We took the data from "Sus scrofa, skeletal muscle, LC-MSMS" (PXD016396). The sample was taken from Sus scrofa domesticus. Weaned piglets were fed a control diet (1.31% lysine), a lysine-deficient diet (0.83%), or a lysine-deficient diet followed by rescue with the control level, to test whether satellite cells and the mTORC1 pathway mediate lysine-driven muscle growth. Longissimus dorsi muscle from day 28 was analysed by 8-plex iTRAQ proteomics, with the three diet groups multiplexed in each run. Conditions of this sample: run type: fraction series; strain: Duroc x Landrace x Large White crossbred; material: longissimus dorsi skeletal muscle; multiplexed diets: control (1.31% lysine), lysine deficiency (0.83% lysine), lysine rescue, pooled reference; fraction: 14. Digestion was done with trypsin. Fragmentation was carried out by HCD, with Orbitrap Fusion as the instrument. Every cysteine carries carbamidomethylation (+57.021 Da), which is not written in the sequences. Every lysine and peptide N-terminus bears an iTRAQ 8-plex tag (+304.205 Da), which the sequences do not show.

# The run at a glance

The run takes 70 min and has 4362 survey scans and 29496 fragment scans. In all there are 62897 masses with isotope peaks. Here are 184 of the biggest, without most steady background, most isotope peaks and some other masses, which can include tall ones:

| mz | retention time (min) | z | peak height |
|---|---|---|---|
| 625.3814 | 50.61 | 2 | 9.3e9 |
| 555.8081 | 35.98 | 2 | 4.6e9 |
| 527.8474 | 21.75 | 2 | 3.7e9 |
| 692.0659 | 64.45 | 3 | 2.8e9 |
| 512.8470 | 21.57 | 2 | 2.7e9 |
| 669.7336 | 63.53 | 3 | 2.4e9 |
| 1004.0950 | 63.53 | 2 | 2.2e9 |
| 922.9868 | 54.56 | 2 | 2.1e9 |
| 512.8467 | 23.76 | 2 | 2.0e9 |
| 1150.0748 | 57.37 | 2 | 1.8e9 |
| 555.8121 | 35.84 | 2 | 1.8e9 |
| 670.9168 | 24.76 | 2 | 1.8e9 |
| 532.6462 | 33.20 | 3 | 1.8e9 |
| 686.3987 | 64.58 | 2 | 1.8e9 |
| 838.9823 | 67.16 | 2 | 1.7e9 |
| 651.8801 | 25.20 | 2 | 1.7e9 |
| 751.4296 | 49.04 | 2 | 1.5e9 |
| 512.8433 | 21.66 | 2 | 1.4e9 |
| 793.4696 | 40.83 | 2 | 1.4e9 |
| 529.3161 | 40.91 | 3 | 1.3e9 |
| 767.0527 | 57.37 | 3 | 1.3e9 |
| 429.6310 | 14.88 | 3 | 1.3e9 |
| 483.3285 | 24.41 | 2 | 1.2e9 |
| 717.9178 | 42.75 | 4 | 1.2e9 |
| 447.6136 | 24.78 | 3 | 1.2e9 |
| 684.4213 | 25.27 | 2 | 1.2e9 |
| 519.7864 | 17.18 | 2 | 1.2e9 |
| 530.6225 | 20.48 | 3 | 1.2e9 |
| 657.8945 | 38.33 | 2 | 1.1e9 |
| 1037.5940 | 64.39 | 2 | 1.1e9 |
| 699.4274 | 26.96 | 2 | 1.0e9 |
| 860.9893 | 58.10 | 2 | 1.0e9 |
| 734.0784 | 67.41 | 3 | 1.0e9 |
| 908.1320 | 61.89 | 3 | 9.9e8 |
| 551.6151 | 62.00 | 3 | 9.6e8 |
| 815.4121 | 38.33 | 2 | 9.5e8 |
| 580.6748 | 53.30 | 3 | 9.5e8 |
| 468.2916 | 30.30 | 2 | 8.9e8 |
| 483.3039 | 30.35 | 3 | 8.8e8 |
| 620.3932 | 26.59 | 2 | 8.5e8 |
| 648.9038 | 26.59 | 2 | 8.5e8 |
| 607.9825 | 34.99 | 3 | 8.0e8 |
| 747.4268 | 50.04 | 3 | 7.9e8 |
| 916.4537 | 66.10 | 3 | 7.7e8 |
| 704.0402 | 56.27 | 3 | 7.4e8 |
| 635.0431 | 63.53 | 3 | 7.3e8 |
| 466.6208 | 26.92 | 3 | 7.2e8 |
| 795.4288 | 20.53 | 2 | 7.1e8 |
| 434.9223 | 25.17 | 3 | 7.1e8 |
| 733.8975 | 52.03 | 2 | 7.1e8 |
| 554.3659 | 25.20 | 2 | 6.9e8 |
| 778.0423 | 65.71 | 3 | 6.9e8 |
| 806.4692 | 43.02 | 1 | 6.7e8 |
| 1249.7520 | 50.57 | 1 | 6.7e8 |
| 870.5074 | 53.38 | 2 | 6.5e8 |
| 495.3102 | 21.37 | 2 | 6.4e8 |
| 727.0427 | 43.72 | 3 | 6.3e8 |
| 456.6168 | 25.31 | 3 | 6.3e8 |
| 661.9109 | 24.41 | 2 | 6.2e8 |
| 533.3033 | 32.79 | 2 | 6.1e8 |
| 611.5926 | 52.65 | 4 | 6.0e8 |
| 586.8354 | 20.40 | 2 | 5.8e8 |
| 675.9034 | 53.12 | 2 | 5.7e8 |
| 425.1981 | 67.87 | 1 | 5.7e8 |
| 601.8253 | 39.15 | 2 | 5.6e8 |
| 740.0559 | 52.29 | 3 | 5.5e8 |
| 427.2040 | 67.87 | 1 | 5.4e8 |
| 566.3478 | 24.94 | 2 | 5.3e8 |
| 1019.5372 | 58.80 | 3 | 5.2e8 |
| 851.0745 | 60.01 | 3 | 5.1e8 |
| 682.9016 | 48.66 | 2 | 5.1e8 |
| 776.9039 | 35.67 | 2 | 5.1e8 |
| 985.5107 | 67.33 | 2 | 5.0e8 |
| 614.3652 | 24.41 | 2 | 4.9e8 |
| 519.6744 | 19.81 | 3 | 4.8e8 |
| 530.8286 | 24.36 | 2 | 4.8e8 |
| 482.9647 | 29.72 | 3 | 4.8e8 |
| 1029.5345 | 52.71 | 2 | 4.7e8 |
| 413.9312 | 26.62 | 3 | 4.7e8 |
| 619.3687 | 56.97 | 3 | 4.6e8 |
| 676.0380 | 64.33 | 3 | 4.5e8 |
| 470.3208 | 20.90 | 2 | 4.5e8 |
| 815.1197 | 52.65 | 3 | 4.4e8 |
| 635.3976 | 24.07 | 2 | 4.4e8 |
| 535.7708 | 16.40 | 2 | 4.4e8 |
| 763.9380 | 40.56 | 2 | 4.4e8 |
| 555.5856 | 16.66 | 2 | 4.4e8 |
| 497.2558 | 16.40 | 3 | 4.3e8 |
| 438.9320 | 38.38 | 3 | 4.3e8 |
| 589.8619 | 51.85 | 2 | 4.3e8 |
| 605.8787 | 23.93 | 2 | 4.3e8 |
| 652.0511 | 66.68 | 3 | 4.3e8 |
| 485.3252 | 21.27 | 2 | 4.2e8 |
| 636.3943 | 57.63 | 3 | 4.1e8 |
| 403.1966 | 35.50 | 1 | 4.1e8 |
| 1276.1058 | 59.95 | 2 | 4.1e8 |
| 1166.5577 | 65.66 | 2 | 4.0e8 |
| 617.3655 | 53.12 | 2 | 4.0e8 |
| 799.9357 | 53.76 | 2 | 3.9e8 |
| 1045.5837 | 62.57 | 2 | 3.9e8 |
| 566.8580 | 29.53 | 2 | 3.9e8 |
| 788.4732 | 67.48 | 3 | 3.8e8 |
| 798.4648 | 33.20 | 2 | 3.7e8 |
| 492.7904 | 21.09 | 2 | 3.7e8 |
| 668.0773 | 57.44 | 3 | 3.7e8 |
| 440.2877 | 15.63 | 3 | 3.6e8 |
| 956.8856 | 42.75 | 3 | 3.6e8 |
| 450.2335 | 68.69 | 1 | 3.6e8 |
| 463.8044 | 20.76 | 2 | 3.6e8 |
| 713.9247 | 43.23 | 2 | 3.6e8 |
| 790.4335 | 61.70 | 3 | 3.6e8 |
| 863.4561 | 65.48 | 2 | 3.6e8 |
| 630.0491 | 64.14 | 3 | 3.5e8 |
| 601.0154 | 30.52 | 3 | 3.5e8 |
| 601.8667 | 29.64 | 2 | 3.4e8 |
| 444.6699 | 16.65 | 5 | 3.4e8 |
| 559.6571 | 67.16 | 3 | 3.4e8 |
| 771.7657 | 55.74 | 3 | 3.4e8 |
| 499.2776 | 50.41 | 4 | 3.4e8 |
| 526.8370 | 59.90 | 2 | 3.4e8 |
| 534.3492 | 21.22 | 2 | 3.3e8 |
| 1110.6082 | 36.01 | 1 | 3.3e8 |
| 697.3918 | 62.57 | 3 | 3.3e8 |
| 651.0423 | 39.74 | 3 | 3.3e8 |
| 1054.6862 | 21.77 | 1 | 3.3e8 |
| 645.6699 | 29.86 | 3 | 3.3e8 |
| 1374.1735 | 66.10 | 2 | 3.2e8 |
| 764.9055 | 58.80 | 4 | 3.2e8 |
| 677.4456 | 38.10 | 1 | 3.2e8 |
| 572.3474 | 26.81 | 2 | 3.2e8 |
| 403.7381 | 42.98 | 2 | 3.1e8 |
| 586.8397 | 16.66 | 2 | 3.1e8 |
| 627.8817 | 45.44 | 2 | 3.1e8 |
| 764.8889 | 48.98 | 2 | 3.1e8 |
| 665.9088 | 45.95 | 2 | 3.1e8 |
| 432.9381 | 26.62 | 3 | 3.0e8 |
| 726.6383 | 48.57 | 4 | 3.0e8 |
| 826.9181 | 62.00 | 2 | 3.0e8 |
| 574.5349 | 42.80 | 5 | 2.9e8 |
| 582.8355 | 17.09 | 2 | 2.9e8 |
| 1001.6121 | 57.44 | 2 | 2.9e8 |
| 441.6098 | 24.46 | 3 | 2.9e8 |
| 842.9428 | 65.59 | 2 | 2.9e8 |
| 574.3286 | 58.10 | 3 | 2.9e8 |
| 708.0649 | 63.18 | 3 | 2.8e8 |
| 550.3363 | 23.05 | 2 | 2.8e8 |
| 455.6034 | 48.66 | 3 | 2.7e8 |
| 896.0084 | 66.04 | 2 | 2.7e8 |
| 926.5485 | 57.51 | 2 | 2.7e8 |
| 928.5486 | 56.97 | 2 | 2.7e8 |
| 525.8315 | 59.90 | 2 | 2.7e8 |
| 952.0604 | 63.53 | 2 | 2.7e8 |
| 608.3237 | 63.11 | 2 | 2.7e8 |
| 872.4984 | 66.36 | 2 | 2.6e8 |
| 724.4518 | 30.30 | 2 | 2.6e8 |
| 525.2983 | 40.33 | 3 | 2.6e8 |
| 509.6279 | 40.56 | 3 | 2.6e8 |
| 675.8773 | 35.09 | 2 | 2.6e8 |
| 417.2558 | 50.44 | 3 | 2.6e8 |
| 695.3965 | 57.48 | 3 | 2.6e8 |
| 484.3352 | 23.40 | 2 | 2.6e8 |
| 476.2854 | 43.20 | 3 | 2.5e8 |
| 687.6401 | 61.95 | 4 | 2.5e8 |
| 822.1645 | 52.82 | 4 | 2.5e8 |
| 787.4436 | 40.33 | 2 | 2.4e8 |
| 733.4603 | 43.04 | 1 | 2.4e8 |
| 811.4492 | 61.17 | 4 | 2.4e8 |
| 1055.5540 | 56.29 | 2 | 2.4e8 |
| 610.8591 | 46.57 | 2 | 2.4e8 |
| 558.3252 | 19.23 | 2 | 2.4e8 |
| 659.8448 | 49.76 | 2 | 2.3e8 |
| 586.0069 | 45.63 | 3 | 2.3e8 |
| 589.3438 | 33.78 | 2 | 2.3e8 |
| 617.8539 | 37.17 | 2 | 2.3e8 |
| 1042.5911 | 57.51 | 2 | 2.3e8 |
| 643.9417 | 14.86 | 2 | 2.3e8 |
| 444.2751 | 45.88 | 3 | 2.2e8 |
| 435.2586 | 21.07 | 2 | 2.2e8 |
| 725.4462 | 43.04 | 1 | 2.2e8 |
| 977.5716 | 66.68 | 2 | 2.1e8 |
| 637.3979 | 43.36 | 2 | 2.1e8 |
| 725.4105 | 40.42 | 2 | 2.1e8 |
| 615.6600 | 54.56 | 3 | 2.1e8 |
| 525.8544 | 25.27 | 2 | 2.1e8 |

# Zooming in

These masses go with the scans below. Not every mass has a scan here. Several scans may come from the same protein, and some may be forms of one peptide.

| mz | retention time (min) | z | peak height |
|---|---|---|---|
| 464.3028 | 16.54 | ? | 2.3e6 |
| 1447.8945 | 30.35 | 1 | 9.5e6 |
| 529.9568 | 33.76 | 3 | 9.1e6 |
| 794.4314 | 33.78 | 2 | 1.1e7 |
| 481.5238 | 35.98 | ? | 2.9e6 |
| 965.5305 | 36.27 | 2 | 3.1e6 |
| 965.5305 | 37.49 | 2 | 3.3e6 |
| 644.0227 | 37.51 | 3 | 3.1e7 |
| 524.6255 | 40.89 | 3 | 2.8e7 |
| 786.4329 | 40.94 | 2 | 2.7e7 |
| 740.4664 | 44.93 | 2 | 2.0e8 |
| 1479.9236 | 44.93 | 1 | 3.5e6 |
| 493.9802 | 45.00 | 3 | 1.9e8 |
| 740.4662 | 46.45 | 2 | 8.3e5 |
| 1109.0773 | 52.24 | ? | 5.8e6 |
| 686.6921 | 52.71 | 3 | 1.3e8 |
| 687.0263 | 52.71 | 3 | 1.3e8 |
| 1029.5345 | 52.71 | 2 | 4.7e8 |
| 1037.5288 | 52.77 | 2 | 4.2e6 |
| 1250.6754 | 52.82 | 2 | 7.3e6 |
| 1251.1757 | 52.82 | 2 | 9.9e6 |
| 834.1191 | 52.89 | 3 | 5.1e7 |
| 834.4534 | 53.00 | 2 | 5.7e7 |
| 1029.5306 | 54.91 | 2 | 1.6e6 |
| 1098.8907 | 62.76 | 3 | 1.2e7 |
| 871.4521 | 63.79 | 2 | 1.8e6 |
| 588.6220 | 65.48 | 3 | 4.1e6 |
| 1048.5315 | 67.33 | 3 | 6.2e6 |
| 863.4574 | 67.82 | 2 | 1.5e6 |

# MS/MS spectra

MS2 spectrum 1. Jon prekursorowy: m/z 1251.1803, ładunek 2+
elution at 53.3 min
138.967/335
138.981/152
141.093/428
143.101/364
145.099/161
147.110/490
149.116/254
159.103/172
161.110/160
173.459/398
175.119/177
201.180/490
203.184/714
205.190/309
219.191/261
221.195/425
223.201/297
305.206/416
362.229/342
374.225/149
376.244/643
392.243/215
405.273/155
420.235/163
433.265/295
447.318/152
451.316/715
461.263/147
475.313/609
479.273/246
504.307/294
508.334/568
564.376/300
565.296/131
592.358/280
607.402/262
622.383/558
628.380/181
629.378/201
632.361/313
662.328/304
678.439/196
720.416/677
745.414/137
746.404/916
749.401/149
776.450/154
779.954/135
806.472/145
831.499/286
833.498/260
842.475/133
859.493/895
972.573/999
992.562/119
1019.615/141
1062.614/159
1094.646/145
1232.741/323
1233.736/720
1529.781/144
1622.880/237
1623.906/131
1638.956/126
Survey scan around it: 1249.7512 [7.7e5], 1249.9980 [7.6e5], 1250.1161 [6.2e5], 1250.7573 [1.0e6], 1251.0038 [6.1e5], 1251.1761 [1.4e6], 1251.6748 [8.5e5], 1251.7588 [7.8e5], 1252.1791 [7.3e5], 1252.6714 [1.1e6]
Peak annotations: 451.316 [y1 +K], 392.243 [b1 +S], 479.273 [b2 +S], 592.358 [b3 +I], 720.416 [b4 +Q], 833.498 [b5 +I], 1062.614 [b8 +TGA], 461.263 [b2-H2O]
Top candidate: SSIQITGALEDQM[Oxidation]NQLK as its M+1 isotope (prob. 0.75)

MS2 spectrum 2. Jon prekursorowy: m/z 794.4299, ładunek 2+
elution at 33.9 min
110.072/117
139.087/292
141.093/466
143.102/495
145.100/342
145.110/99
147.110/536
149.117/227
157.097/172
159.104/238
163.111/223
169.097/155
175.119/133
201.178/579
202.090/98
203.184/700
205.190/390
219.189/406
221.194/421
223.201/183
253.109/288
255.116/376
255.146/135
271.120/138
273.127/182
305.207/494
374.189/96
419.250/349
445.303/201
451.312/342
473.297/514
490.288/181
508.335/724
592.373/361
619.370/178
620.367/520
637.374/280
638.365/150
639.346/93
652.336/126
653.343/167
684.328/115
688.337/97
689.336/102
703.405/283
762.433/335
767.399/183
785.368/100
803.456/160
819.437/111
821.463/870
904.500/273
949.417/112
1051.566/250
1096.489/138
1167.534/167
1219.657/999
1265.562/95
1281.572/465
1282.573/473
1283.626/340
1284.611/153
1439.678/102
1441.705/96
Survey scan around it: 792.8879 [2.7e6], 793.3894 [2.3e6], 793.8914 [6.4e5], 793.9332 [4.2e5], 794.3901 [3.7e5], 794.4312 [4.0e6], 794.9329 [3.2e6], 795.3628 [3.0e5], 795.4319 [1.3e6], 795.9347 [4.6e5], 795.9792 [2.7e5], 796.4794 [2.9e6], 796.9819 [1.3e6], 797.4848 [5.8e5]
Peak annotations: 451.312 [y1 +K], 508.335 [y2 +G], 637.374 [y3 +E], 821.463 [y5 +PS], 473.297 [b2 +PA], 620.367 [b3 +F], 767.399 [b4 +M[Oxidation]], 619.370 [y3-H2O], 803.456 [y5-H2O], 904.500 [y6-CH4SO], 1051.566 [y7-CH4SO], 703.405 [b4-CH4SO], 445.303 [a2], 592.373 [a3], 762.433 [precursor-CH4SO(2+)], 305.207 [cleaved tag]
Top candidate: PAFM[Oxidation]PSEGK (prob. 0.99)

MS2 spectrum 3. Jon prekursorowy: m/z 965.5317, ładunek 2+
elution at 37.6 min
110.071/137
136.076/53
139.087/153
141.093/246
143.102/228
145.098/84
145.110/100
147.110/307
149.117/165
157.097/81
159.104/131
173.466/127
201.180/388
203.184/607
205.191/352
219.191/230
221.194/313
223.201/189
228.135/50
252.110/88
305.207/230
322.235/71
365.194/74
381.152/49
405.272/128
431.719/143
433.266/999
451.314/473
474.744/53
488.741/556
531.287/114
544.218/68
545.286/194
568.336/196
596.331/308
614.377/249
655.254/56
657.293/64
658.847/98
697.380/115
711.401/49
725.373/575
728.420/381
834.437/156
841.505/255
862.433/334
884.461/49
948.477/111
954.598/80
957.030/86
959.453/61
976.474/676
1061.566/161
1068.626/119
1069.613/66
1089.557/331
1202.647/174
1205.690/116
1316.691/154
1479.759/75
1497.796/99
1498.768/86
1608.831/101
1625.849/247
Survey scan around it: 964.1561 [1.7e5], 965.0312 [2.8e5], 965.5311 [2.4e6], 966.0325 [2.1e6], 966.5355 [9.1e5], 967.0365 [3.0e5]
Peak annotations: 451.314 [y1 +K], 614.377 [y2 +Y], 728.420 [y3 +N], 841.505 [y4 +I], 954.598 [y5 +I], 1068.626 [y6 +N], 1205.690 [y7 +H], 1497.796 [y9 +YE], 433.266 [b1 +Q], 596.331 [b2 +Y], 725.373 [b3 +E], 862.433 [b4 +H], 976.474 [b5 +N], 488.741 [b5(2+)], 1089.557 [b6 +I], 545.286 [b6(2+)], 1202.647 [b7 +I], 1316.691 [b8 +N], 658.847 [b8(2+)], 1479.759 [b9 +Y], 711.401 [y3-NH3], 959.453 [b5-NH3], 405.272 [a1], 568.336 [a2], 697.380 [a3], 834.437 [a4], 948.477 [a5], 1061.566 [a6], 228.135 [NI internal], 252.110 [HN internal], 365.194 [HNI internal], 381.152 [EHN internal], 110.071 [H immonium], 136.076 [Y immonium]
Top candidate: QYEHNIINYK (prob. 0.99)

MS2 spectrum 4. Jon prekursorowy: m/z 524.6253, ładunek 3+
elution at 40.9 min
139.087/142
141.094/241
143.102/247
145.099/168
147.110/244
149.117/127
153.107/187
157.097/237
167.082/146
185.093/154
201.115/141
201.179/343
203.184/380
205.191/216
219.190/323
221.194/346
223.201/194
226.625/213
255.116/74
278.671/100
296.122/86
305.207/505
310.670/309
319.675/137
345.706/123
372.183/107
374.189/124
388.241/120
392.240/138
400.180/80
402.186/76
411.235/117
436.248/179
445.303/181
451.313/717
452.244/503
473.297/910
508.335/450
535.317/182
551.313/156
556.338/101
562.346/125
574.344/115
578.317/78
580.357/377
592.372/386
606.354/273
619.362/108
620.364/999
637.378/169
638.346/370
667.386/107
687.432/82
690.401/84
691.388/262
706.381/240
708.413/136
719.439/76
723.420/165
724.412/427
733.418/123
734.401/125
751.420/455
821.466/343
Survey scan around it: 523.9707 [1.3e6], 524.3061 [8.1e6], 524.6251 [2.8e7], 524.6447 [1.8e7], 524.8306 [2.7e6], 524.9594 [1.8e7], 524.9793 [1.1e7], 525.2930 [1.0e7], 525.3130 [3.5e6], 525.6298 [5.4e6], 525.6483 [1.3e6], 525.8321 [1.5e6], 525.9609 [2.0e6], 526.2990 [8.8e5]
Compared with scan 2, the neutral mass is about 15.99 Da lighter. The peaks in common include scan 2's b2, b3, y1, y2, y3 and y5. Moved by the same mass: that scan's b4 to 751.420.
Peak annotations: 451.313 [y1 +K], 508.335 [y2 +G], 637.378 [y3 +E], 724.412 [y4 +S], 821.466 [y5 +P], 411.235 [y5(2+)], 473.297 [b2 +PA], 620.364 [b3 +F], 751.420 [b4 +M], 619.362 [y3-H2O], 445.303 [a2], 592.372 [a3]
Top candidate: PAFMPSEGK (prob. 0.99)

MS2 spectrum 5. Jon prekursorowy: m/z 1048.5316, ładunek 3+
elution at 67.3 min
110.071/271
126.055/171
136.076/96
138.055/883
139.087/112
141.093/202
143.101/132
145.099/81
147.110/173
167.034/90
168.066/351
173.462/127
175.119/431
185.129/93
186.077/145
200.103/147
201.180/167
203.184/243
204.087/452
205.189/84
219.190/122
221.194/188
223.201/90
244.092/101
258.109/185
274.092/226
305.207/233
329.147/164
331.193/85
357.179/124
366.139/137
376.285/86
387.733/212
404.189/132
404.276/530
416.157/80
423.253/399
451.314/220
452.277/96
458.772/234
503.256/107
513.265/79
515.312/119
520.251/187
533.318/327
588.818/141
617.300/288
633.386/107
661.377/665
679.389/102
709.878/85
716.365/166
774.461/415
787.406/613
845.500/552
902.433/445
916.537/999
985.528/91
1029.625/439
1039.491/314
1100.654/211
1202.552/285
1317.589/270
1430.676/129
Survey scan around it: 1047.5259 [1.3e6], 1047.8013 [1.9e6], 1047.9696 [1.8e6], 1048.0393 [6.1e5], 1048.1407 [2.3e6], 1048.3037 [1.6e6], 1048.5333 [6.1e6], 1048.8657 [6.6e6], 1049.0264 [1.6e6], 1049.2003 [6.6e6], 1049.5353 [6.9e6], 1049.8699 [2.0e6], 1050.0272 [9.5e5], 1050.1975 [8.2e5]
Peak annotations: 175.119 [y1 +R], 404.189 [y3 +ND], 503.256 [y4 +V], 617.300 [y5 +N], 716.365 [y6 +V], 787.406 [y7 +A], 902.433 [y8 +D], 1039.491 [y9 +H], 520.251 [y9(2+)], 1202.552 [y10 +Y], 1317.589 [y11 +D], 1430.676 [y12 +L], 404.276 [b1 +V], 533.318 [b2 +E], 661.377 [b3 +Q], 774.461 [b4 +I], 845.500 [b5 +A], 916.537 [b6 +A], 1029.625 [b7 +I], 1100.654 [b8 +A], 515.312 [b2-H2O], 376.285 [a1], 633.386 [a3], 185.129 [IA internal], 200.103 [AQ internal], 244.092 [NE internal], 258.109 [EQ internal], 329.147 [AQE internal], 357.179 [ELN internal], 416.157 [DYH internal], 110.071 [H immonium], 136.076 [Y immonium]
Top candidate: VEQIAAIAQELNELDYHDAVNVNDR (prob. 0.99)

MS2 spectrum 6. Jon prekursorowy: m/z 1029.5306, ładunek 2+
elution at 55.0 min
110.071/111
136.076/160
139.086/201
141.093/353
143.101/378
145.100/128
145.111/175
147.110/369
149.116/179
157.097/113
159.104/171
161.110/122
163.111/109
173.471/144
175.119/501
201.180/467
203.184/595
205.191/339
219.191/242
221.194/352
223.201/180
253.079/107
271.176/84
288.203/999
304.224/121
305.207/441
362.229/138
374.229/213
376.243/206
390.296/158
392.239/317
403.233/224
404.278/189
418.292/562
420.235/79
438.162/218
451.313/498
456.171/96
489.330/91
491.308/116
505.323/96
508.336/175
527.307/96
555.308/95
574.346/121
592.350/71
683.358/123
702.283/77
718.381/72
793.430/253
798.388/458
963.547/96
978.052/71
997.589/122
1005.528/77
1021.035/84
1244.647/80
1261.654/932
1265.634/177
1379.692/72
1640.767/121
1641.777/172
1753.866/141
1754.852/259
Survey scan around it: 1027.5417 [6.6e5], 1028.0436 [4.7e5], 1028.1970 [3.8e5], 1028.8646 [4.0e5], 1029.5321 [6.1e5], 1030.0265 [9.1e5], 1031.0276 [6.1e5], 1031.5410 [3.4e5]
Peak annotations: 175.119 [y1 +R], 288.203 [y2 +I], 403.233 [y3 +D], 718.381 [y6 +TVD], 1005.528 [y9 +STV], 1265.634 [y11 +PY], 1379.692 [y12 +N], 1640.767 [y15 +SSS], 418.292 [b1 +I], 505.323 [b2 +S], 592.350 [b3 +S], 793.430 [b5 +SN], 271.176 [y2-NH3], 574.346 [b3-H2O], 1753.866 [b14-NH3], 390.296 [a1], 1021.035 [precursor-NH3(2+)], 136.076 [Y immonium], 1641.777 [y15 isotope]
Top candidate: ISSSNPYSTVTVDDIR (prob. 0.99)

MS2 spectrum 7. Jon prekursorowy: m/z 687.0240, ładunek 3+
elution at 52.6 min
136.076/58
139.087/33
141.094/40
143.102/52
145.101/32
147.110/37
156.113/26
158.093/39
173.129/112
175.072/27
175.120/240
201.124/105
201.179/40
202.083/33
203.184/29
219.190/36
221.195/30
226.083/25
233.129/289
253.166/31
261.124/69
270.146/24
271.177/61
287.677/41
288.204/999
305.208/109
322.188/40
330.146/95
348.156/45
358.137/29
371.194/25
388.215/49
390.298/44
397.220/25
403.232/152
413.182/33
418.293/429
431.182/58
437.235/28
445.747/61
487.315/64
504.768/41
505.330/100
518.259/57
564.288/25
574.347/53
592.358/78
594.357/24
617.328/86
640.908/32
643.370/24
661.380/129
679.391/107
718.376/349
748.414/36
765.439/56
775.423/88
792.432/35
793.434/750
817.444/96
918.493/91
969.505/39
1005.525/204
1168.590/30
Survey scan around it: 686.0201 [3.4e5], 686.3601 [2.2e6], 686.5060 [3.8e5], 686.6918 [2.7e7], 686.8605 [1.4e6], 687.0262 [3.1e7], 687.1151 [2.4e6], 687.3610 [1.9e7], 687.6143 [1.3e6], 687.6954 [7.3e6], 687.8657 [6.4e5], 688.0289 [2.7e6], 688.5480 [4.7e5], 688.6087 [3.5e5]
Peak annotations: 175.120 [y1 +R], 288.204 [y2 +I], 403.232 [y3 +D], 518.259 [y4 +D], 617.328 [y5 +V], 718.376 [y6 +T], 817.444 [y7 +V], 918.493 [y8 +T], 1005.525 [y9 +S], 1168.590 [y10 +Y], 505.330 [b2 +IS], 592.358 [b3 +S], 679.391 [b4 +S], 793.434 [b5 +N], 158.093 [y1-NH3], 271.177 [y2-NH3], 487.315 [b2-H2O], 574.347 [b3-H2O], 661.380 [b4-H2O], 775.423 [b5-H2O], 765.439 [a5], 173.129 [TV-CO internal], 175.072 [SS internal], 201.124 [TV internal], 202.083 [SN internal], 233.129 [PY-CO internal], 261.124 [PY internal], 330.146 [PYS-H2O internal], 348.156 [PYS internal], 431.182 [TVDD internal], 136.076 [Y immonium]
Top candidate: ISSSNPYSTVTVDDIR as its M+1 isotope (prob. 0.99)

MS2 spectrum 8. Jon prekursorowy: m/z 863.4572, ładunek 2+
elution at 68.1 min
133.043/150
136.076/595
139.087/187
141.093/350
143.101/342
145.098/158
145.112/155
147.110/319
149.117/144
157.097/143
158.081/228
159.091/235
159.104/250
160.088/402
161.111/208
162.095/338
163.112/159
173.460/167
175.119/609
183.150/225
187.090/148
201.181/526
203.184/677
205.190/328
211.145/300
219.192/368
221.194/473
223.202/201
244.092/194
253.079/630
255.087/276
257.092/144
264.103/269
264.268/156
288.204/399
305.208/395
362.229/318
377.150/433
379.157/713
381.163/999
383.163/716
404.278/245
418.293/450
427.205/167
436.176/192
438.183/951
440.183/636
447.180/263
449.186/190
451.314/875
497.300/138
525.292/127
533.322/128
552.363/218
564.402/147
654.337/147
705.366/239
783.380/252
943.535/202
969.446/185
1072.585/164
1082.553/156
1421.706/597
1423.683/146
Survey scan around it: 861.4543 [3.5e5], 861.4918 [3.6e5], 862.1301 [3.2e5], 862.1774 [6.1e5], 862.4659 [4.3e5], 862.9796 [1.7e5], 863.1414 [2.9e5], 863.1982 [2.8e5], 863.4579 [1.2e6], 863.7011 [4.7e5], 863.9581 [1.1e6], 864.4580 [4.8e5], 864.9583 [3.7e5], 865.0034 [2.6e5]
Peak annotations: 175.119 [y1 +R], 288.204 [y2 +I], 943.535 [y7], 1072.585 [y8 +E], 362.229 [b1 +G], 525.292 [b2 +Y], 654.337 [b3 +E], 783.380 [b4 +E], 969.446 [b5 +W], 1082.553 [b6 +L], 1421.706 [b9-NH3], 497.300 [a2], 136.076 [Y immonium], 159.091 [W immonium]
Top candidate: GYEEWLLNEIR (prob. 0.99)

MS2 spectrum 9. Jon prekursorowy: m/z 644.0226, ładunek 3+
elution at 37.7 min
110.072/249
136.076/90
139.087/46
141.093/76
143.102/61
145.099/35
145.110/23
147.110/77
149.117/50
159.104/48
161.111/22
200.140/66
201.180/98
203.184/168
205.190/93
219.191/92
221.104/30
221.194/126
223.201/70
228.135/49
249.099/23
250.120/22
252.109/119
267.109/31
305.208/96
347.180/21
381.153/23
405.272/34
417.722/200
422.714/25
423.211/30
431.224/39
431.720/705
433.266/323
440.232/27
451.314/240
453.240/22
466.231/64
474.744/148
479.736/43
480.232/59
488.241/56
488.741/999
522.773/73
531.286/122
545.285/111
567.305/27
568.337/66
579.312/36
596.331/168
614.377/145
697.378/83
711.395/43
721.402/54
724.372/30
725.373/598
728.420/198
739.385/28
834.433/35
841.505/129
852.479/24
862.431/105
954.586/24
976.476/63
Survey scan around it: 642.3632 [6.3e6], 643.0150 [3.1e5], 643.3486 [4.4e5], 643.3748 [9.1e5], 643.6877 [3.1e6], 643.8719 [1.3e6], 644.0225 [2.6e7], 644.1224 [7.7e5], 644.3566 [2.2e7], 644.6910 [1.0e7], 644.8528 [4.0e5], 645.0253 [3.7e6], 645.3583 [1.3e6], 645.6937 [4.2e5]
Same neutral mass as scan 3, in a different charge state and at about the same time. Shared peaks include scan 3's b5, b5(2+), b6(2+), y1, y2, y3, y4 and y5.
Peak annotations: 451.314 [y1 +K], 614.377 [y2 +Y], 728.420 [y3 +N], 841.505 [y4 +I], 954.586 [y5 +I], 433.266 [b1 +Q], 596.331 [b2 +Y], 725.373 [b3 +E], 862.431 [b4 +H], 431.720 [b4(2+)], 976.476 [b5 +N], 488.741 [b5(2+)], 545.285 [b6(2+) +I], 711.395 [y3-NH3], 422.714 [b4-H2O(2+)], 423.211 [b4-NH3(2+)], 479.736 [b5-H2O(2+)], 480.232 [b5-NH3(2+)], 405.272 [a1], 568.337 [a2], 697.378 [a3], 834.433 [a4], 200.140 [NI-CO internal], 228.135 [NI internal], 249.099 [EH-H2O internal], 252.109 [HN internal], 267.109 [EH internal], 381.153 [EHN internal], 110.072 [H immonium], 136.076 [Y immonium]
Top candidate: QYEHNIINYK (prob. 0.99)

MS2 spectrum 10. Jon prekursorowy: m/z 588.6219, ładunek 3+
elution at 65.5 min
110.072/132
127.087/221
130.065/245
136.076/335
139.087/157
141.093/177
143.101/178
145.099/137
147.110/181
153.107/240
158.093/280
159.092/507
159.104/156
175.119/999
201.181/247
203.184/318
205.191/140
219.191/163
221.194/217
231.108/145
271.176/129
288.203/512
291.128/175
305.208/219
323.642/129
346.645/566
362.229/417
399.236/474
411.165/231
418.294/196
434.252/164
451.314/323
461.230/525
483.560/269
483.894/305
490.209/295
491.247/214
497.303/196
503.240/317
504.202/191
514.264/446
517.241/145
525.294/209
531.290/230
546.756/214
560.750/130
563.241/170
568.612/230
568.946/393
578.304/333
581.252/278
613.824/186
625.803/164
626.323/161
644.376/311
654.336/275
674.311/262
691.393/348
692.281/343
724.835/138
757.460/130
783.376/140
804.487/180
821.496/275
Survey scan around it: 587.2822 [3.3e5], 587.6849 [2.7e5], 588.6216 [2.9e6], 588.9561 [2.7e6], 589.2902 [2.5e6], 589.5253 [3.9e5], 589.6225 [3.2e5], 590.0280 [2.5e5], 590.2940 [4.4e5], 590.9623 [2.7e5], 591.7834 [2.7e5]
Peak annotations: -
Top candidate: unassigned

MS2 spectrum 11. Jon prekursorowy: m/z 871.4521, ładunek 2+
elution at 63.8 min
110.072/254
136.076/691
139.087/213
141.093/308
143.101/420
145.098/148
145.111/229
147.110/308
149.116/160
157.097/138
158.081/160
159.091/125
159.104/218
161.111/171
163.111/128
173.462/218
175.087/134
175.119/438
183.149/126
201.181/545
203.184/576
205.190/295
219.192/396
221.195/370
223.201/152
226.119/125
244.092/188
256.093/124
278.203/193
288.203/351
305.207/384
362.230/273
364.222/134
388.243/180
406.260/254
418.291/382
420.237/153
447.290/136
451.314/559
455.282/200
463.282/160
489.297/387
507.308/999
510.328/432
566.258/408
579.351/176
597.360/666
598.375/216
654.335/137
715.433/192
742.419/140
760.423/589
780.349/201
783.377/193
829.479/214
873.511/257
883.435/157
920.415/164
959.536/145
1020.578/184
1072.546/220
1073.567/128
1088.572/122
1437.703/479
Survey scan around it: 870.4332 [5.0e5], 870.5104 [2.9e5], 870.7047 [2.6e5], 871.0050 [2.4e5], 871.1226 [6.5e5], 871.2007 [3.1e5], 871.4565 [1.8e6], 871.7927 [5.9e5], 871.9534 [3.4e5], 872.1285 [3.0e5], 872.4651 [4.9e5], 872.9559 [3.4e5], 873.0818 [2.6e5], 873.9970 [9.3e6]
Relative to scan 8, the neutral mass is about 15.99 Da heavier. The peaks in common include that scan's b1, b3, b4, y1 and y2. Shifted by that mass: scan 8's y7 to 959.536, y8 to 1088.572.
Peak annotations: 175.119 [y1 +R], 288.203 [y2 +I], 959.536 [y7], 1088.572 [y8 +E], 362.230 [b1 +G], 654.335 [b3 +YE], 783.377 [b4 +E], 1437.703 [b9-NH3], 136.076 [Y immonium], 159.091 [W immonium]
Top candidate: GYEEW[Oxidation]LLNEIR (prob. 0.50)

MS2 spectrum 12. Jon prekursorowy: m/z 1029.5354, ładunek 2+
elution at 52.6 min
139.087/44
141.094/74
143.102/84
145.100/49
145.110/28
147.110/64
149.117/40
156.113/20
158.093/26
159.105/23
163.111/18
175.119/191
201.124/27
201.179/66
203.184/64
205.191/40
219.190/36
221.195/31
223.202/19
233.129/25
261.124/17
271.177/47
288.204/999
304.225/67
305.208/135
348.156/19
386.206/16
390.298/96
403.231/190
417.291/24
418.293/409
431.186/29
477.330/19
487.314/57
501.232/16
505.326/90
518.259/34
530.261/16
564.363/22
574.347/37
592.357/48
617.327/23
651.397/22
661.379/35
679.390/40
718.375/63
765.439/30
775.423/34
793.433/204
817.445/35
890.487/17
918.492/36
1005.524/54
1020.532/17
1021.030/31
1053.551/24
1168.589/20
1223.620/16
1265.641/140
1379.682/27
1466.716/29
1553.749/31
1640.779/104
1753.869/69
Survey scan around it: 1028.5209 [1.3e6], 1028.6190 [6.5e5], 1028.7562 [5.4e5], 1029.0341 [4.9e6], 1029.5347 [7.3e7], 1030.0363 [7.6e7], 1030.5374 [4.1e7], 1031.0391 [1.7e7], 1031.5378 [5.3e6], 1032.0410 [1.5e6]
The same precursor as scan 6, but 2 min earlier. The peaks in common include that scan's y1, y2, y3, y6, y9, y11, y12 and y15.
Peak annotations: 175.119 [y1 +R], 288.204 [y2 +I], 403.231 [y3 +D], 518.259 [y4 +D], 617.327 [y5 +V], 718.375 [y6 +T], 817.445 [y7 +V], 918.492 [y8 +T], 1005.524 [y9 +S], 1168.589 [y10 +Y], 1265.641 [y11 +P], 1379.682 [y12 +N], 1466.716 [y13 +S], 1553.749 [y14 +S], 1640.779 [y15 +S], 505.326 [b2 +IS], 592.357 [b3 +S], 679.390 [b4 +S], 793.433 [b5 +N], 890.487 [b6 +P], 1053.551 [b7 +Y], 158.093 [y1-NH3], 271.177 [y2-NH3], 386.206 [y3-NH3], 501.232 [y4-NH3], 487.314 [b2-H2O], 574.347 [b3-H2O], 661.379 [b4-H2O], 775.423 [b5-H2O], 1223.620 [b9-H2O], 477.330 [a2], 564.363 [a3], 651.397 [a4], 765.439 [a5], 1020.532 [precursor-H2O(2+)], 1021.030 [precursor-NH3(2+)], 201.124 [TV internal], 233.129 [PY-CO internal], 261.124 [PY internal], 348.156 [PYS internal]
Top candidate: ISSSNPYSTVTVDDIR (prob. 0.99)

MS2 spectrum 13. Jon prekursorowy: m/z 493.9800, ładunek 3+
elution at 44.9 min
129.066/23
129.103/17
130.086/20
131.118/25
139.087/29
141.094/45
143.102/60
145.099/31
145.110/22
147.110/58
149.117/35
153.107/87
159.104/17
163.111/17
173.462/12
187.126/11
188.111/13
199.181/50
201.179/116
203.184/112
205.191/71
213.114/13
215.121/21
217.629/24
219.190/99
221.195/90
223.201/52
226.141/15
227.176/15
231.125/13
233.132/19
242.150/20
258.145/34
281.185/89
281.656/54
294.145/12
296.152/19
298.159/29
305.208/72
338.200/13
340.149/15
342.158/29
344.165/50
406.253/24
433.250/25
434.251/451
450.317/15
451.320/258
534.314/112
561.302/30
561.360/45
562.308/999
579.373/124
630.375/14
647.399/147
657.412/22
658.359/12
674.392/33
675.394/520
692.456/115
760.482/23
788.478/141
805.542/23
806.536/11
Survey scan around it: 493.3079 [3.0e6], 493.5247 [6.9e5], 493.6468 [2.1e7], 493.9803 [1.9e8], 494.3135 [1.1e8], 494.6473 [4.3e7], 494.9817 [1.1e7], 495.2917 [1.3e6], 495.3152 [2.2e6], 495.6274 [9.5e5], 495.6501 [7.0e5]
Peak annotations: 451.320 [y1 +K], 579.373 [y2 +Q], 692.456 [y3 +L], 805.542 [y4 +L], 434.251 [b1 +E], 562.308 [b2 +Q], 675.394 [b3 +I], 788.478 [b4 +L], 561.360 [y2-H2O], 658.359 [b3-NH3], 406.253 [a1], 534.314 [a2], 647.399 [a3], 760.482 [a4], 199.181 [IL-CO internal], 227.176 [IL internal], 242.150 [QI internal]
Top candidate: EQILLQK (prob. 0.99)

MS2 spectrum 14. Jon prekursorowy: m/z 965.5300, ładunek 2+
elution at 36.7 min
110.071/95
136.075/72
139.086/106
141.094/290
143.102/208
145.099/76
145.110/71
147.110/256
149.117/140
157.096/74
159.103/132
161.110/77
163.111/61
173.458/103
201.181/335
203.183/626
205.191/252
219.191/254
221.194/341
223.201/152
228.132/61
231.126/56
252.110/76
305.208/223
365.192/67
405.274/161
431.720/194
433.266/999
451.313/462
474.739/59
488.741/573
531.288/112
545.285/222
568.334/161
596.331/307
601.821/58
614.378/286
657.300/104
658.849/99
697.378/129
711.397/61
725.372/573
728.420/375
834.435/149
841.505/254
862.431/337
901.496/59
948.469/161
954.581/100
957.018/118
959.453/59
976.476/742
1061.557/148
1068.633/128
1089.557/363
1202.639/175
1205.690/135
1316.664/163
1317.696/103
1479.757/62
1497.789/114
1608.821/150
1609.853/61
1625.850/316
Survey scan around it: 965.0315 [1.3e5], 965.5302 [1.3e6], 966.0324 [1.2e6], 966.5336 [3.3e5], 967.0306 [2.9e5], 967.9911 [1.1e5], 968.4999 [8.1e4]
The same neutral mass as scan 9, at another charge. Recurring here: scan 9's b5, b5(2+), b6(2+), y1, y2, y3, y4 and y5.
Peak annotations: 451.313 [y1 +K], 614.378 [y2 +Y], 728.420 [y3 +N], 841.505 [y4 +I], 954.581 [y5 +I], 1068.633 [y6 +N], 1205.690 [y7 +H], 1497.789 [y9 +YE], 433.266 [b1 +Q], 596.331 [b2 +Y], 725.372 [b3 +E], 862.431 [b4 +H], 976.476 [b5 +N], 488.741 [b5(2+)], 1089.557 [b6 +I], 545.285 [b6(2+)], 1202.639 [b7 +I], 601.821 [b7(2+)], 658.849 [b8(2+) +N], 1479.757 [b9 +Y], 711.397 [y3-NH3], 1317.696 [y8-NH3], 959.453 [b5-NH3], 405.274 [a1], 568.334 [a2], 697.378 [a3], 834.435 [a4], 1061.557 [a6], 957.018 [precursor-NH3(2+)], 228.132 [NI internal], 252.110 [HN internal], 365.192 [HNI internal], 110.071 [H immonium], 136.075 [Y immonium], 305.208 [cleaved tag]
Top candidate: QYEHNIINYK (prob. 0.99)

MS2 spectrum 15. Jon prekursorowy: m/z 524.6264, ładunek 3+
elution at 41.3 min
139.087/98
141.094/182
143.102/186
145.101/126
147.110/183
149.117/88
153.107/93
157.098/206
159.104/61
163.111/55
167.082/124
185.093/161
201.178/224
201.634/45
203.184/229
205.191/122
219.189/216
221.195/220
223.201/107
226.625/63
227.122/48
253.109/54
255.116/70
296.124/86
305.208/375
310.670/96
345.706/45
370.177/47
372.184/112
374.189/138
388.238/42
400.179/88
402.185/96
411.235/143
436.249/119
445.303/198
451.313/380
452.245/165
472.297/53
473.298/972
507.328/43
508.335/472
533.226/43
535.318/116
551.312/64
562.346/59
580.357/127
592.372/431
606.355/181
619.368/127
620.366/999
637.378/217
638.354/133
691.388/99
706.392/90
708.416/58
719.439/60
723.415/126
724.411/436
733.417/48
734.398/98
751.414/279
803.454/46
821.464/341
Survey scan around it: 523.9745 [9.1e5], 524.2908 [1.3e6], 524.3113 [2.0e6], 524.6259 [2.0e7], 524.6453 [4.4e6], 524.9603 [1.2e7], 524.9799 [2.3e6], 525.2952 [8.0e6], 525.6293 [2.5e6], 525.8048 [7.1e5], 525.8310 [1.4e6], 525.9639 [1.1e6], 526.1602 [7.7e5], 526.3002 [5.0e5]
Same precursor as scan 4 and at about the same time. Recurring here: scan 4's b3, b4, y1, y2, y3, y4, y5 and y5(2+).
Peak annotations: 451.313 [y1 +K], 508.335 [y2 +G], 637.378 [y3 +E], 724.411 [y4 +S], 821.464 [y5 +P], 411.235 [y5(2+)], 473.298 [b2 +PA], 620.366 [b3 +F], 751.414 [b4 +M], 619.368 [y3-H2O], 706.392 [y4-H2O], 803.454 [y5-H2O], 445.303 [a2], 592.372 [a3], 723.415 [a4], 157.098 [PS-CO internal], 167.082 [PS-H2O internal], 185.093 [PS internal]
Top candidate: PAFMPSEGK (prob. 0.99)

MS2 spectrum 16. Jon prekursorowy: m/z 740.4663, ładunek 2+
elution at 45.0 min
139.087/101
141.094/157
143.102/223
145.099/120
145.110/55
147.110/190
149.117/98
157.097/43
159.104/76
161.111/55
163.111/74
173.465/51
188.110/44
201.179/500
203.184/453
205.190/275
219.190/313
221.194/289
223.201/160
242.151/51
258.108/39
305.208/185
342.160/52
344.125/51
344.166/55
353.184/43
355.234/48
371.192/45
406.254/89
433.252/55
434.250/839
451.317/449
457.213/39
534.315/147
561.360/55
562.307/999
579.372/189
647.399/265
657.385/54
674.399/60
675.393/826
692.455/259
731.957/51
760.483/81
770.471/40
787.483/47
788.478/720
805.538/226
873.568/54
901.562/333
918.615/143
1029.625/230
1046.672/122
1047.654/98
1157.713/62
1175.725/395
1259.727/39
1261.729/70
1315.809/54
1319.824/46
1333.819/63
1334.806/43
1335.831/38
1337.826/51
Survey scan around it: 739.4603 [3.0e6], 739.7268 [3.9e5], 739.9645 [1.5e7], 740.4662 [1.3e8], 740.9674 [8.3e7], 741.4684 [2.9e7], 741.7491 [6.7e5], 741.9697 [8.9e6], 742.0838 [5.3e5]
The same neutral mass as scan 13, in a different charge state and at about the same time. The peaks in common include that scan's b1, b2, b3, b4, y1, y2, y3 and y4.
Peak annotations: 451.317 [y1 +K], 579.372 [y2 +Q], 692.455 [y3 +L], 805.538 [y4 +L], 918.615 [y5 +I], 1046.672 [y6 +Q], 434.250 [b1 +E], 562.307 [b2 +Q], 675.393 [b3 +I], 788.478 [b4 +L], 901.562 [b5 +L], 1029.625 [b6 +Q], 561.360 [y2-H2O], 657.385 [b3-H2O], 770.471 [b4-H2O], 406.254 [a1], 534.315 [a2], 647.399 [a3], 760.483 [a4], 873.568 [a5], 731.957 [precursor-NH3(2+)], 305.208 [cleaved tag]
Top candidate: EQILLQK (prob. 0.99)

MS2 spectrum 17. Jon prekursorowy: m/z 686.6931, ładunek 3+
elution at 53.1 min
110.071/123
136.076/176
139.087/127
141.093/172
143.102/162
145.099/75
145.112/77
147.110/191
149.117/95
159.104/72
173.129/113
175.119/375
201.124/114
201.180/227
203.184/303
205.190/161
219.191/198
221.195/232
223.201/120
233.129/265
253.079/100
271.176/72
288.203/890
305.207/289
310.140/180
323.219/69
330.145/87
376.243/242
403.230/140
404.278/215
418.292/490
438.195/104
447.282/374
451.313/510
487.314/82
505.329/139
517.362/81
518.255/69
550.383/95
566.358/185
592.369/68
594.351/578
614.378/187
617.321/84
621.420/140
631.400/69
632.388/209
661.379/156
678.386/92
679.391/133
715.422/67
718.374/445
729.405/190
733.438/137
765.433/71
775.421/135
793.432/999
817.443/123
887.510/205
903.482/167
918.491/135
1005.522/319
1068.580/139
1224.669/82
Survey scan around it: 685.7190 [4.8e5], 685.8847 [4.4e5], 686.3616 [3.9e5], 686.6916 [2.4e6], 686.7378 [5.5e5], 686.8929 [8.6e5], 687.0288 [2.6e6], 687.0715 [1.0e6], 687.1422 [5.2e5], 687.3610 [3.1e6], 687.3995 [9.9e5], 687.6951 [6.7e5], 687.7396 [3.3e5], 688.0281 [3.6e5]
Same neutral mass as scan 12, in a different charge state. The peaks in common include that scan's y2, y3, y4, y5, y6, y7, y8 and y9.
Peak annotations: 175.119 [y1 +R], 288.203 [y2 +I], 403.230 [y3 +D], 518.255 [y4 +D], 617.321 [y5 +V], 718.374 [y6 +T], 817.443 [y7 +V], 918.491 [y8 +T], 1005.522 [y9 +S], 418.292 [b1 +I], 505.329 [b2 +S], 679.391 [b4 +SS], 793.432 [b5 +N], 271.176 [y2-NH3], 487.314 [b2-H2O], 661.379 [b4-H2O], 775.421 [b5-H2O], 136.076 [Y immonium]
Top candidate: ISSSNPYSTVTVDDIR (prob. 0.99)

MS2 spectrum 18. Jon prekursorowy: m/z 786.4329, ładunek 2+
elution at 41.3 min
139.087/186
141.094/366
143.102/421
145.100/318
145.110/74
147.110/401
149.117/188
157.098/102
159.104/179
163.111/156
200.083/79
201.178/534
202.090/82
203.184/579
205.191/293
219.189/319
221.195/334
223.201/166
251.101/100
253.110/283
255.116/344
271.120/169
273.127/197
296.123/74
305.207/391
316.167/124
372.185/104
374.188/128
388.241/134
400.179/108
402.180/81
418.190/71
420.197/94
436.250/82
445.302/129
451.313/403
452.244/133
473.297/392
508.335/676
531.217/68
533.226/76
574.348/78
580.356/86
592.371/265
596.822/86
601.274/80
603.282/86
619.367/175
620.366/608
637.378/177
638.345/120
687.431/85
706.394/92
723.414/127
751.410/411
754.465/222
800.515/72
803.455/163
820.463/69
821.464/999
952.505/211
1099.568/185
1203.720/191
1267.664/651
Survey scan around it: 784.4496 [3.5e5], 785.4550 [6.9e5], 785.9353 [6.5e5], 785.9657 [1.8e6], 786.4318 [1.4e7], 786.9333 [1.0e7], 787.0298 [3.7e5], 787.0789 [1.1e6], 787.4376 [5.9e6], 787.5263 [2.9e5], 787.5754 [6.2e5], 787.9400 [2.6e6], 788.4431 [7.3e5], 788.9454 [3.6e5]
The same neutral mass as scan 4, in a different charge state and at about the same time. Shared peaks include that scan's b2, b3, b4, y1, y2, y3 and y5.
Peak annotations: 451.313 [y1 +K], 508.335 [y2 +G], 637.378 [y3 +E], 821.464 [y5 +PS], 952.505 [y6 +M], 1099.568 [y7 +F], 473.297 [b2 +PA], 620.366 [b3 +F], 751.410 [b4 +M], 619.367 [y3-H2O], 706.394 [y4-H2O], 803.455 [y5-H2O], 445.302 [a2], 592.371 [a3], 723.414 [a4]
Top candidate: PAFMPSEGK (prob. 0.99)

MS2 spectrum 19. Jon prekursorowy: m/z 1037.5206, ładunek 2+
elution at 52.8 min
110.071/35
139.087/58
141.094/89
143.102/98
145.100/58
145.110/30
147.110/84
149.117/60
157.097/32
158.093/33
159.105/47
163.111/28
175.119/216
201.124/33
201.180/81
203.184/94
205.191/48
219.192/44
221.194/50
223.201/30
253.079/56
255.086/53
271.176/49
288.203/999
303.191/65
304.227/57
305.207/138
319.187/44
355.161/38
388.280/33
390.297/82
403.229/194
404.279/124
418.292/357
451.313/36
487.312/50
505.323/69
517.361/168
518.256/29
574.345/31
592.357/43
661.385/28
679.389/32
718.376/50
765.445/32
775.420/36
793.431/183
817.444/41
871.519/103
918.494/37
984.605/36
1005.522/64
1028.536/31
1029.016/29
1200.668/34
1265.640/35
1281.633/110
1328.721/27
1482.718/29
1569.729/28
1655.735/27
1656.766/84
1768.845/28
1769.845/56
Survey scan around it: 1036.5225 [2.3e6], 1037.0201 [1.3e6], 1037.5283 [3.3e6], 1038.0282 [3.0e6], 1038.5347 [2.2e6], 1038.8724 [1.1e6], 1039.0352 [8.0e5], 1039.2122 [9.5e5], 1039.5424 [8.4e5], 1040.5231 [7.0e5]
Relative to scan 17, the neutral mass is about 15.97 Da heavier. Recurring here: that scan's y1, y2, y3, y4, y6, y7, y8 and y9.
Peak annotations: 175.119 [y1 +R], 288.203 [y2 +I], 403.229 [y3 +D], 518.256 [y4 +D], 718.376 [y6 +TV], 817.444 [y7 +V], 918.494 [y8 +T], 1005.522 [y9 +S], 1281.633 [y11 +P[Oxidation]Y], 1482.718 [y13 +SN], 1569.729 [y14 +S], 1656.766 [y15 +S], 418.292 [b1 +I], 505.323 [b2 +S], 592.357 [b3 +S], 679.389 [b4 +S], 793.431 [b5 +N], 158.093 [y1-NH3], 271.176 [y2-NH3], 487.312 [b2-H2O], 574.345 [b3-H2O], 661.385 [b4-H2O], 775.420 [b5-H2O], 1768.845 [b14-H2O], 1769.845 [b14-NH3], 390.297 [a1], 1028.536 [precursor-H2O(2+)], 1029.016 [precursor-NH3(2+)], 201.124 [TV internal]
Top candidate: ISSSNP[Oxidation]YSTVTVDDIR (prob. 0.75)

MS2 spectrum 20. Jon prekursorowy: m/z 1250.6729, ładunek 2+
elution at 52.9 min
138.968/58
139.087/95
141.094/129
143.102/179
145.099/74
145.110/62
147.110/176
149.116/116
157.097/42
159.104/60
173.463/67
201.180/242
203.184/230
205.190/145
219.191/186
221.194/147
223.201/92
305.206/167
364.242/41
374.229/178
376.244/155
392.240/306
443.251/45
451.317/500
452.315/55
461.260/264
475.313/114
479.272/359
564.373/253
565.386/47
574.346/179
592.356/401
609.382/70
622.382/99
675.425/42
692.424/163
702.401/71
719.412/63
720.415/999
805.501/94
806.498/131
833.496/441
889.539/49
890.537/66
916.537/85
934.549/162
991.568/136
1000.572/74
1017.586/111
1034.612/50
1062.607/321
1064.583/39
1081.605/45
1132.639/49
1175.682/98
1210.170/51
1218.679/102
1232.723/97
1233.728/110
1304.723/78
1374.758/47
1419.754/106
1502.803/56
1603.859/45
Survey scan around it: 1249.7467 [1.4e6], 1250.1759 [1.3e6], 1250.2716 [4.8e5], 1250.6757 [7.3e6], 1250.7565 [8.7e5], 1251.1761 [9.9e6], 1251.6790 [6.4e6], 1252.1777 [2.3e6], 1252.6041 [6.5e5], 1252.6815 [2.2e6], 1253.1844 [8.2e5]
Peak annotations: 451.317 [y1 +K], 806.498 [y4 +NQL], 1081.605 [y6 +QM[Oxidation]], 392.240 [b1 +S], 479.272 [b2 +S], 592.356 [b3 +I], 720.415 [b4 +Q], 833.496 [b5 +I], 934.549 [b6 +T], 991.568 [b7 +G], 1062.607 [b8 +A], 1175.682 [b9 +L], 1304.723 [b10 +E], 1419.754 [b11 +D], 675.425 [y3-NH3], 889.539 [y5-CH4SO], 1017.586 [y6-CH4SO], 1502.803 [y11-CH4SO], 1603.859 [y12-CH4SO], 461.260 [b2-H2O], 574.346 [b3-H2O], 702.401 [b4-H2O], 916.537 [b6-H2O], 364.242 [a1], 692.424 [a4], 805.501 [a5], 1034.612 [a8], 1218.679 [precursor-CH4SO(2+)]
Top candidate: SSIQITGALEDQM[Oxidation]NQLK (prob. 0.99)

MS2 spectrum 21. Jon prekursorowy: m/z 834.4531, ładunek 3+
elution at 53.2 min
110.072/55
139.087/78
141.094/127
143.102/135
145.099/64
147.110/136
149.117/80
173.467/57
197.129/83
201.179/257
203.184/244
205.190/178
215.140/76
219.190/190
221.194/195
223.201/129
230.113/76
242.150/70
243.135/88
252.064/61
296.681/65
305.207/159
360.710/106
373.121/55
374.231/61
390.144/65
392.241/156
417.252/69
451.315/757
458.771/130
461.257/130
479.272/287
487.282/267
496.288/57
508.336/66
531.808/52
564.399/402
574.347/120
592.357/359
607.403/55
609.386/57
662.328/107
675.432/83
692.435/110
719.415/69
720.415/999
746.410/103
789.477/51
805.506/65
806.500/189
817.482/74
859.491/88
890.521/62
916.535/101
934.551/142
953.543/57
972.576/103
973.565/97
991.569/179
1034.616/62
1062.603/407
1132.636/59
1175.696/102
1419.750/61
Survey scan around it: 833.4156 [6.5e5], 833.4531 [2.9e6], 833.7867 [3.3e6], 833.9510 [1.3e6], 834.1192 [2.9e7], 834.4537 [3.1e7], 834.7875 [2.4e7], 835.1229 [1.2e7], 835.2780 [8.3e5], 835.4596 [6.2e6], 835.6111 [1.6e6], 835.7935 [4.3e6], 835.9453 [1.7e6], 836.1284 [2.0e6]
Peak annotations: 451.315 [y1 +K], 564.399 [y2 +L], 806.500 [y4 +NQ], 953.543 [y5 +M[Oxidation]], 392.241 [b1 +S], 479.272 [b2 +S], 592.357 [b3 +I], 720.415 [b4 +Q], 934.551 [b6 +IT], 991.569 [b7 +G], 1062.603 [b8 +A], 1175.696 [b9 +L], 1419.750 [b11 +ED], 675.432 [y3-NH3], 789.477 [y4-NH3], 461.257 [b2-H2O], 574.347 [b3-H2O], 916.535 [b6-H2O], 973.565 [b7-H2O], 197.129 [IT-H2O internal], 215.140 [IT internal], 230.113 [TGA internal], 242.150 [IQ internal], 390.144 [QM[Oxidation]N internal]
Top candidate: SSIQITGALEDQM[Oxidation]NQLK as its M+1 isotope (prob. 0.98)

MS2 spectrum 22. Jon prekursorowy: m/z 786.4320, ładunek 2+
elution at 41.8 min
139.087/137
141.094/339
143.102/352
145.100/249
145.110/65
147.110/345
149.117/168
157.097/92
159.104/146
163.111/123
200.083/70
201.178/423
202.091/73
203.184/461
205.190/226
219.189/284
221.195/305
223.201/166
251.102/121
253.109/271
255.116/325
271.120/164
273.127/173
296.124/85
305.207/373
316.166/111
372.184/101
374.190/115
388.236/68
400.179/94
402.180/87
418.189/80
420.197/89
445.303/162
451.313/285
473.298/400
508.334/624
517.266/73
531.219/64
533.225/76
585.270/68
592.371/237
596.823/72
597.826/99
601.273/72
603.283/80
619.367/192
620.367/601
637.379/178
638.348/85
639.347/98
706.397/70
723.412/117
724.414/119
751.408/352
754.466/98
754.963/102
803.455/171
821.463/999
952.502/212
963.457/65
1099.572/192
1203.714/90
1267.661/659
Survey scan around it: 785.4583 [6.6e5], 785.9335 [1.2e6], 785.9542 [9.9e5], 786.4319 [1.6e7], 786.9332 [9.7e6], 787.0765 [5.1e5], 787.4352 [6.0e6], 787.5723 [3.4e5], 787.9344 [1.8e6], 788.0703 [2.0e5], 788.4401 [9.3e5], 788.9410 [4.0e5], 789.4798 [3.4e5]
Same precursor as scan 18 and at about the same time. Recurring here: scan 18's b3, b4, y1, y2, y3, y5, y6 and y7.
Peak annotations: 451.313 [y1 +K], 508.334 [y2 +G], 637.379 [y3 +E], 724.414 [y4 +S], 821.463 [y5 +P], 952.502 [y6 +M], 1099.572 [y7 +F], 473.298 [b2 +PA], 620.367 [b3 +F], 751.408 [b4 +M], 619.367 [y3-H2O], 706.397 [y4-H2O], 803.455 [y5-H2O], 445.303 [a2], 592.371 [a3], 723.412 [a4]
Top candidate: PAFMPSEGK (prob. 0.99)

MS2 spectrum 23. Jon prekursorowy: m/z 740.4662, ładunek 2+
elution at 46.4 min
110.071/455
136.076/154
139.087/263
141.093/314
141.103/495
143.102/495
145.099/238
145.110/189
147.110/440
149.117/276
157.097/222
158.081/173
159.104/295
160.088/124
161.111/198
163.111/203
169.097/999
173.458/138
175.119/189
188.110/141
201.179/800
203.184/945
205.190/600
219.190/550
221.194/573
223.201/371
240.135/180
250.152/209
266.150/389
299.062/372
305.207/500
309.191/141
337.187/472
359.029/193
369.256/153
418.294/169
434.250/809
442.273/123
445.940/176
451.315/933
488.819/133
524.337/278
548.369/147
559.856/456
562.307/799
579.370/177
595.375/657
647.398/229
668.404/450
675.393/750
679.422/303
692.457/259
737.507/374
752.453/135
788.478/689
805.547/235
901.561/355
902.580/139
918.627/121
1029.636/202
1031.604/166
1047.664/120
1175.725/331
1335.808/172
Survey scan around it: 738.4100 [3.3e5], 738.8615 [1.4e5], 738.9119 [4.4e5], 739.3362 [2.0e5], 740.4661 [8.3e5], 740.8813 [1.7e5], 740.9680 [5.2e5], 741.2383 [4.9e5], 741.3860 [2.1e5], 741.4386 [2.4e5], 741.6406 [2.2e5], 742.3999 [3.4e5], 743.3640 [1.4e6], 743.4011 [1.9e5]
Same precursor as scan 16. Recurring here: that scan's b4, b5, b6, y1, y2, y3, y4 and y5.
Peak annotations: 451.315 [y1 +K], 579.370 [y2 +Q], 692.457 [y3 +L], 805.547 [y4 +L], 918.627 [y5 +I], 434.250 [b1 +E], 562.307 [b2 +Q], 675.393 [b3 +I], 788.478 [b4 +L], 901.561 [b5 +L], 1029.636 [b6 +Q], 647.398 [a3]
Top candidate: EQILLQK (prob. 0.98)

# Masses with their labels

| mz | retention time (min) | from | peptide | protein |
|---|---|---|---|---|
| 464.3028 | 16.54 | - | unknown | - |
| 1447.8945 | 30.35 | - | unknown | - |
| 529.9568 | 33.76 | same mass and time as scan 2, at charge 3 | PAFM[Oxidation]PSEGK | ACTN2 |
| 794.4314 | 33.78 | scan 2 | PAFM[Oxidation]PSEGK | ACTN2 |
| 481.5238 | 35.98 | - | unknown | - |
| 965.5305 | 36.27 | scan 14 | QYEHNIINYK | ACTN2 |
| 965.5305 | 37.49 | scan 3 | QYEHNIINYK | ACTN2 |
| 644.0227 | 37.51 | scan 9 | QYEHNIINYK | ACTN2 |
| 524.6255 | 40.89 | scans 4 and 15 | PAFMPSEGK | ACTN2 |
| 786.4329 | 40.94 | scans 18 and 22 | PAFMPSEGK | ACTN2 |
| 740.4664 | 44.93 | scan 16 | EQILLQK | ACTN2 |
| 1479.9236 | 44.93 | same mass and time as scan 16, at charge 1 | EQILLQK | ACTN2 |
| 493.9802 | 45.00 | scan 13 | EQILLQK | ACTN2 |
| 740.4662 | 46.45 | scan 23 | EQILLQK | ACTN2 |
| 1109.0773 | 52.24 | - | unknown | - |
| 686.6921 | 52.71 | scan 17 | ISSSNPYSTVTVDDIR | ACTN2 |
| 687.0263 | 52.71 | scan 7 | ISSSNPYSTVTVDDIR as its M+1 isotope | ACTN2 |
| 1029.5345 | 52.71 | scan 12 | ISSSNPYSTVTVDDIR | ACTN2 |
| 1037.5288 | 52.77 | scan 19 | ISSSNP[Oxidation]YSTVTVDDIR (uncertain) | ACTN2, if the peptide is right |
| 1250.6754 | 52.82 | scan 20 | SSIQITGALEDQM[Oxidation]NQLK | ACTN2 |
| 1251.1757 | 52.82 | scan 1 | SSIQITGALEDQM[Oxidation]NQLK as its M+1 isotope (uncertain) | ACTN2, if the peptide is right |
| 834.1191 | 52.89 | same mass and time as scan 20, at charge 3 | SSIQITGALEDQM[Oxidation]NQLK | ACTN2 |
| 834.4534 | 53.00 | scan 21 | SSIQITGALEDQM[Oxidation]NQLK as its M+1 isotope | ACTN2 |
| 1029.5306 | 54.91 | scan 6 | ISSSNPYSTVTVDDIR | ACTN2 |
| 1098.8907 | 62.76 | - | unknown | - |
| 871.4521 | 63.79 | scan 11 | GYEEW[Oxidation]LLNEIR (uncertain) | ACTN2, if the peptide is right |
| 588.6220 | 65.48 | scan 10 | unknown | - |
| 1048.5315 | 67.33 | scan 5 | VEQIAAIAQELNELDYHDAVNVNDR | ACTN2 |
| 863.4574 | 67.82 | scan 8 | GYEEWLLNEIR | ACTN2 |

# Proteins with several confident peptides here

- Scans 2, 3, 4, 5, 6, 7, 8, 9, 12, 13, 14, 15, 16, 17, 18, 20, 21, 22 and 23: 7 peptides of F-actin cross-linking protein (ACTN2, F1RHL9). These scans cover residues 358-366, 384-394, 421-427, 458-482, 593-608 and 663-689 of its 894 residues. Scans 1, 11 and 19 may belong here too.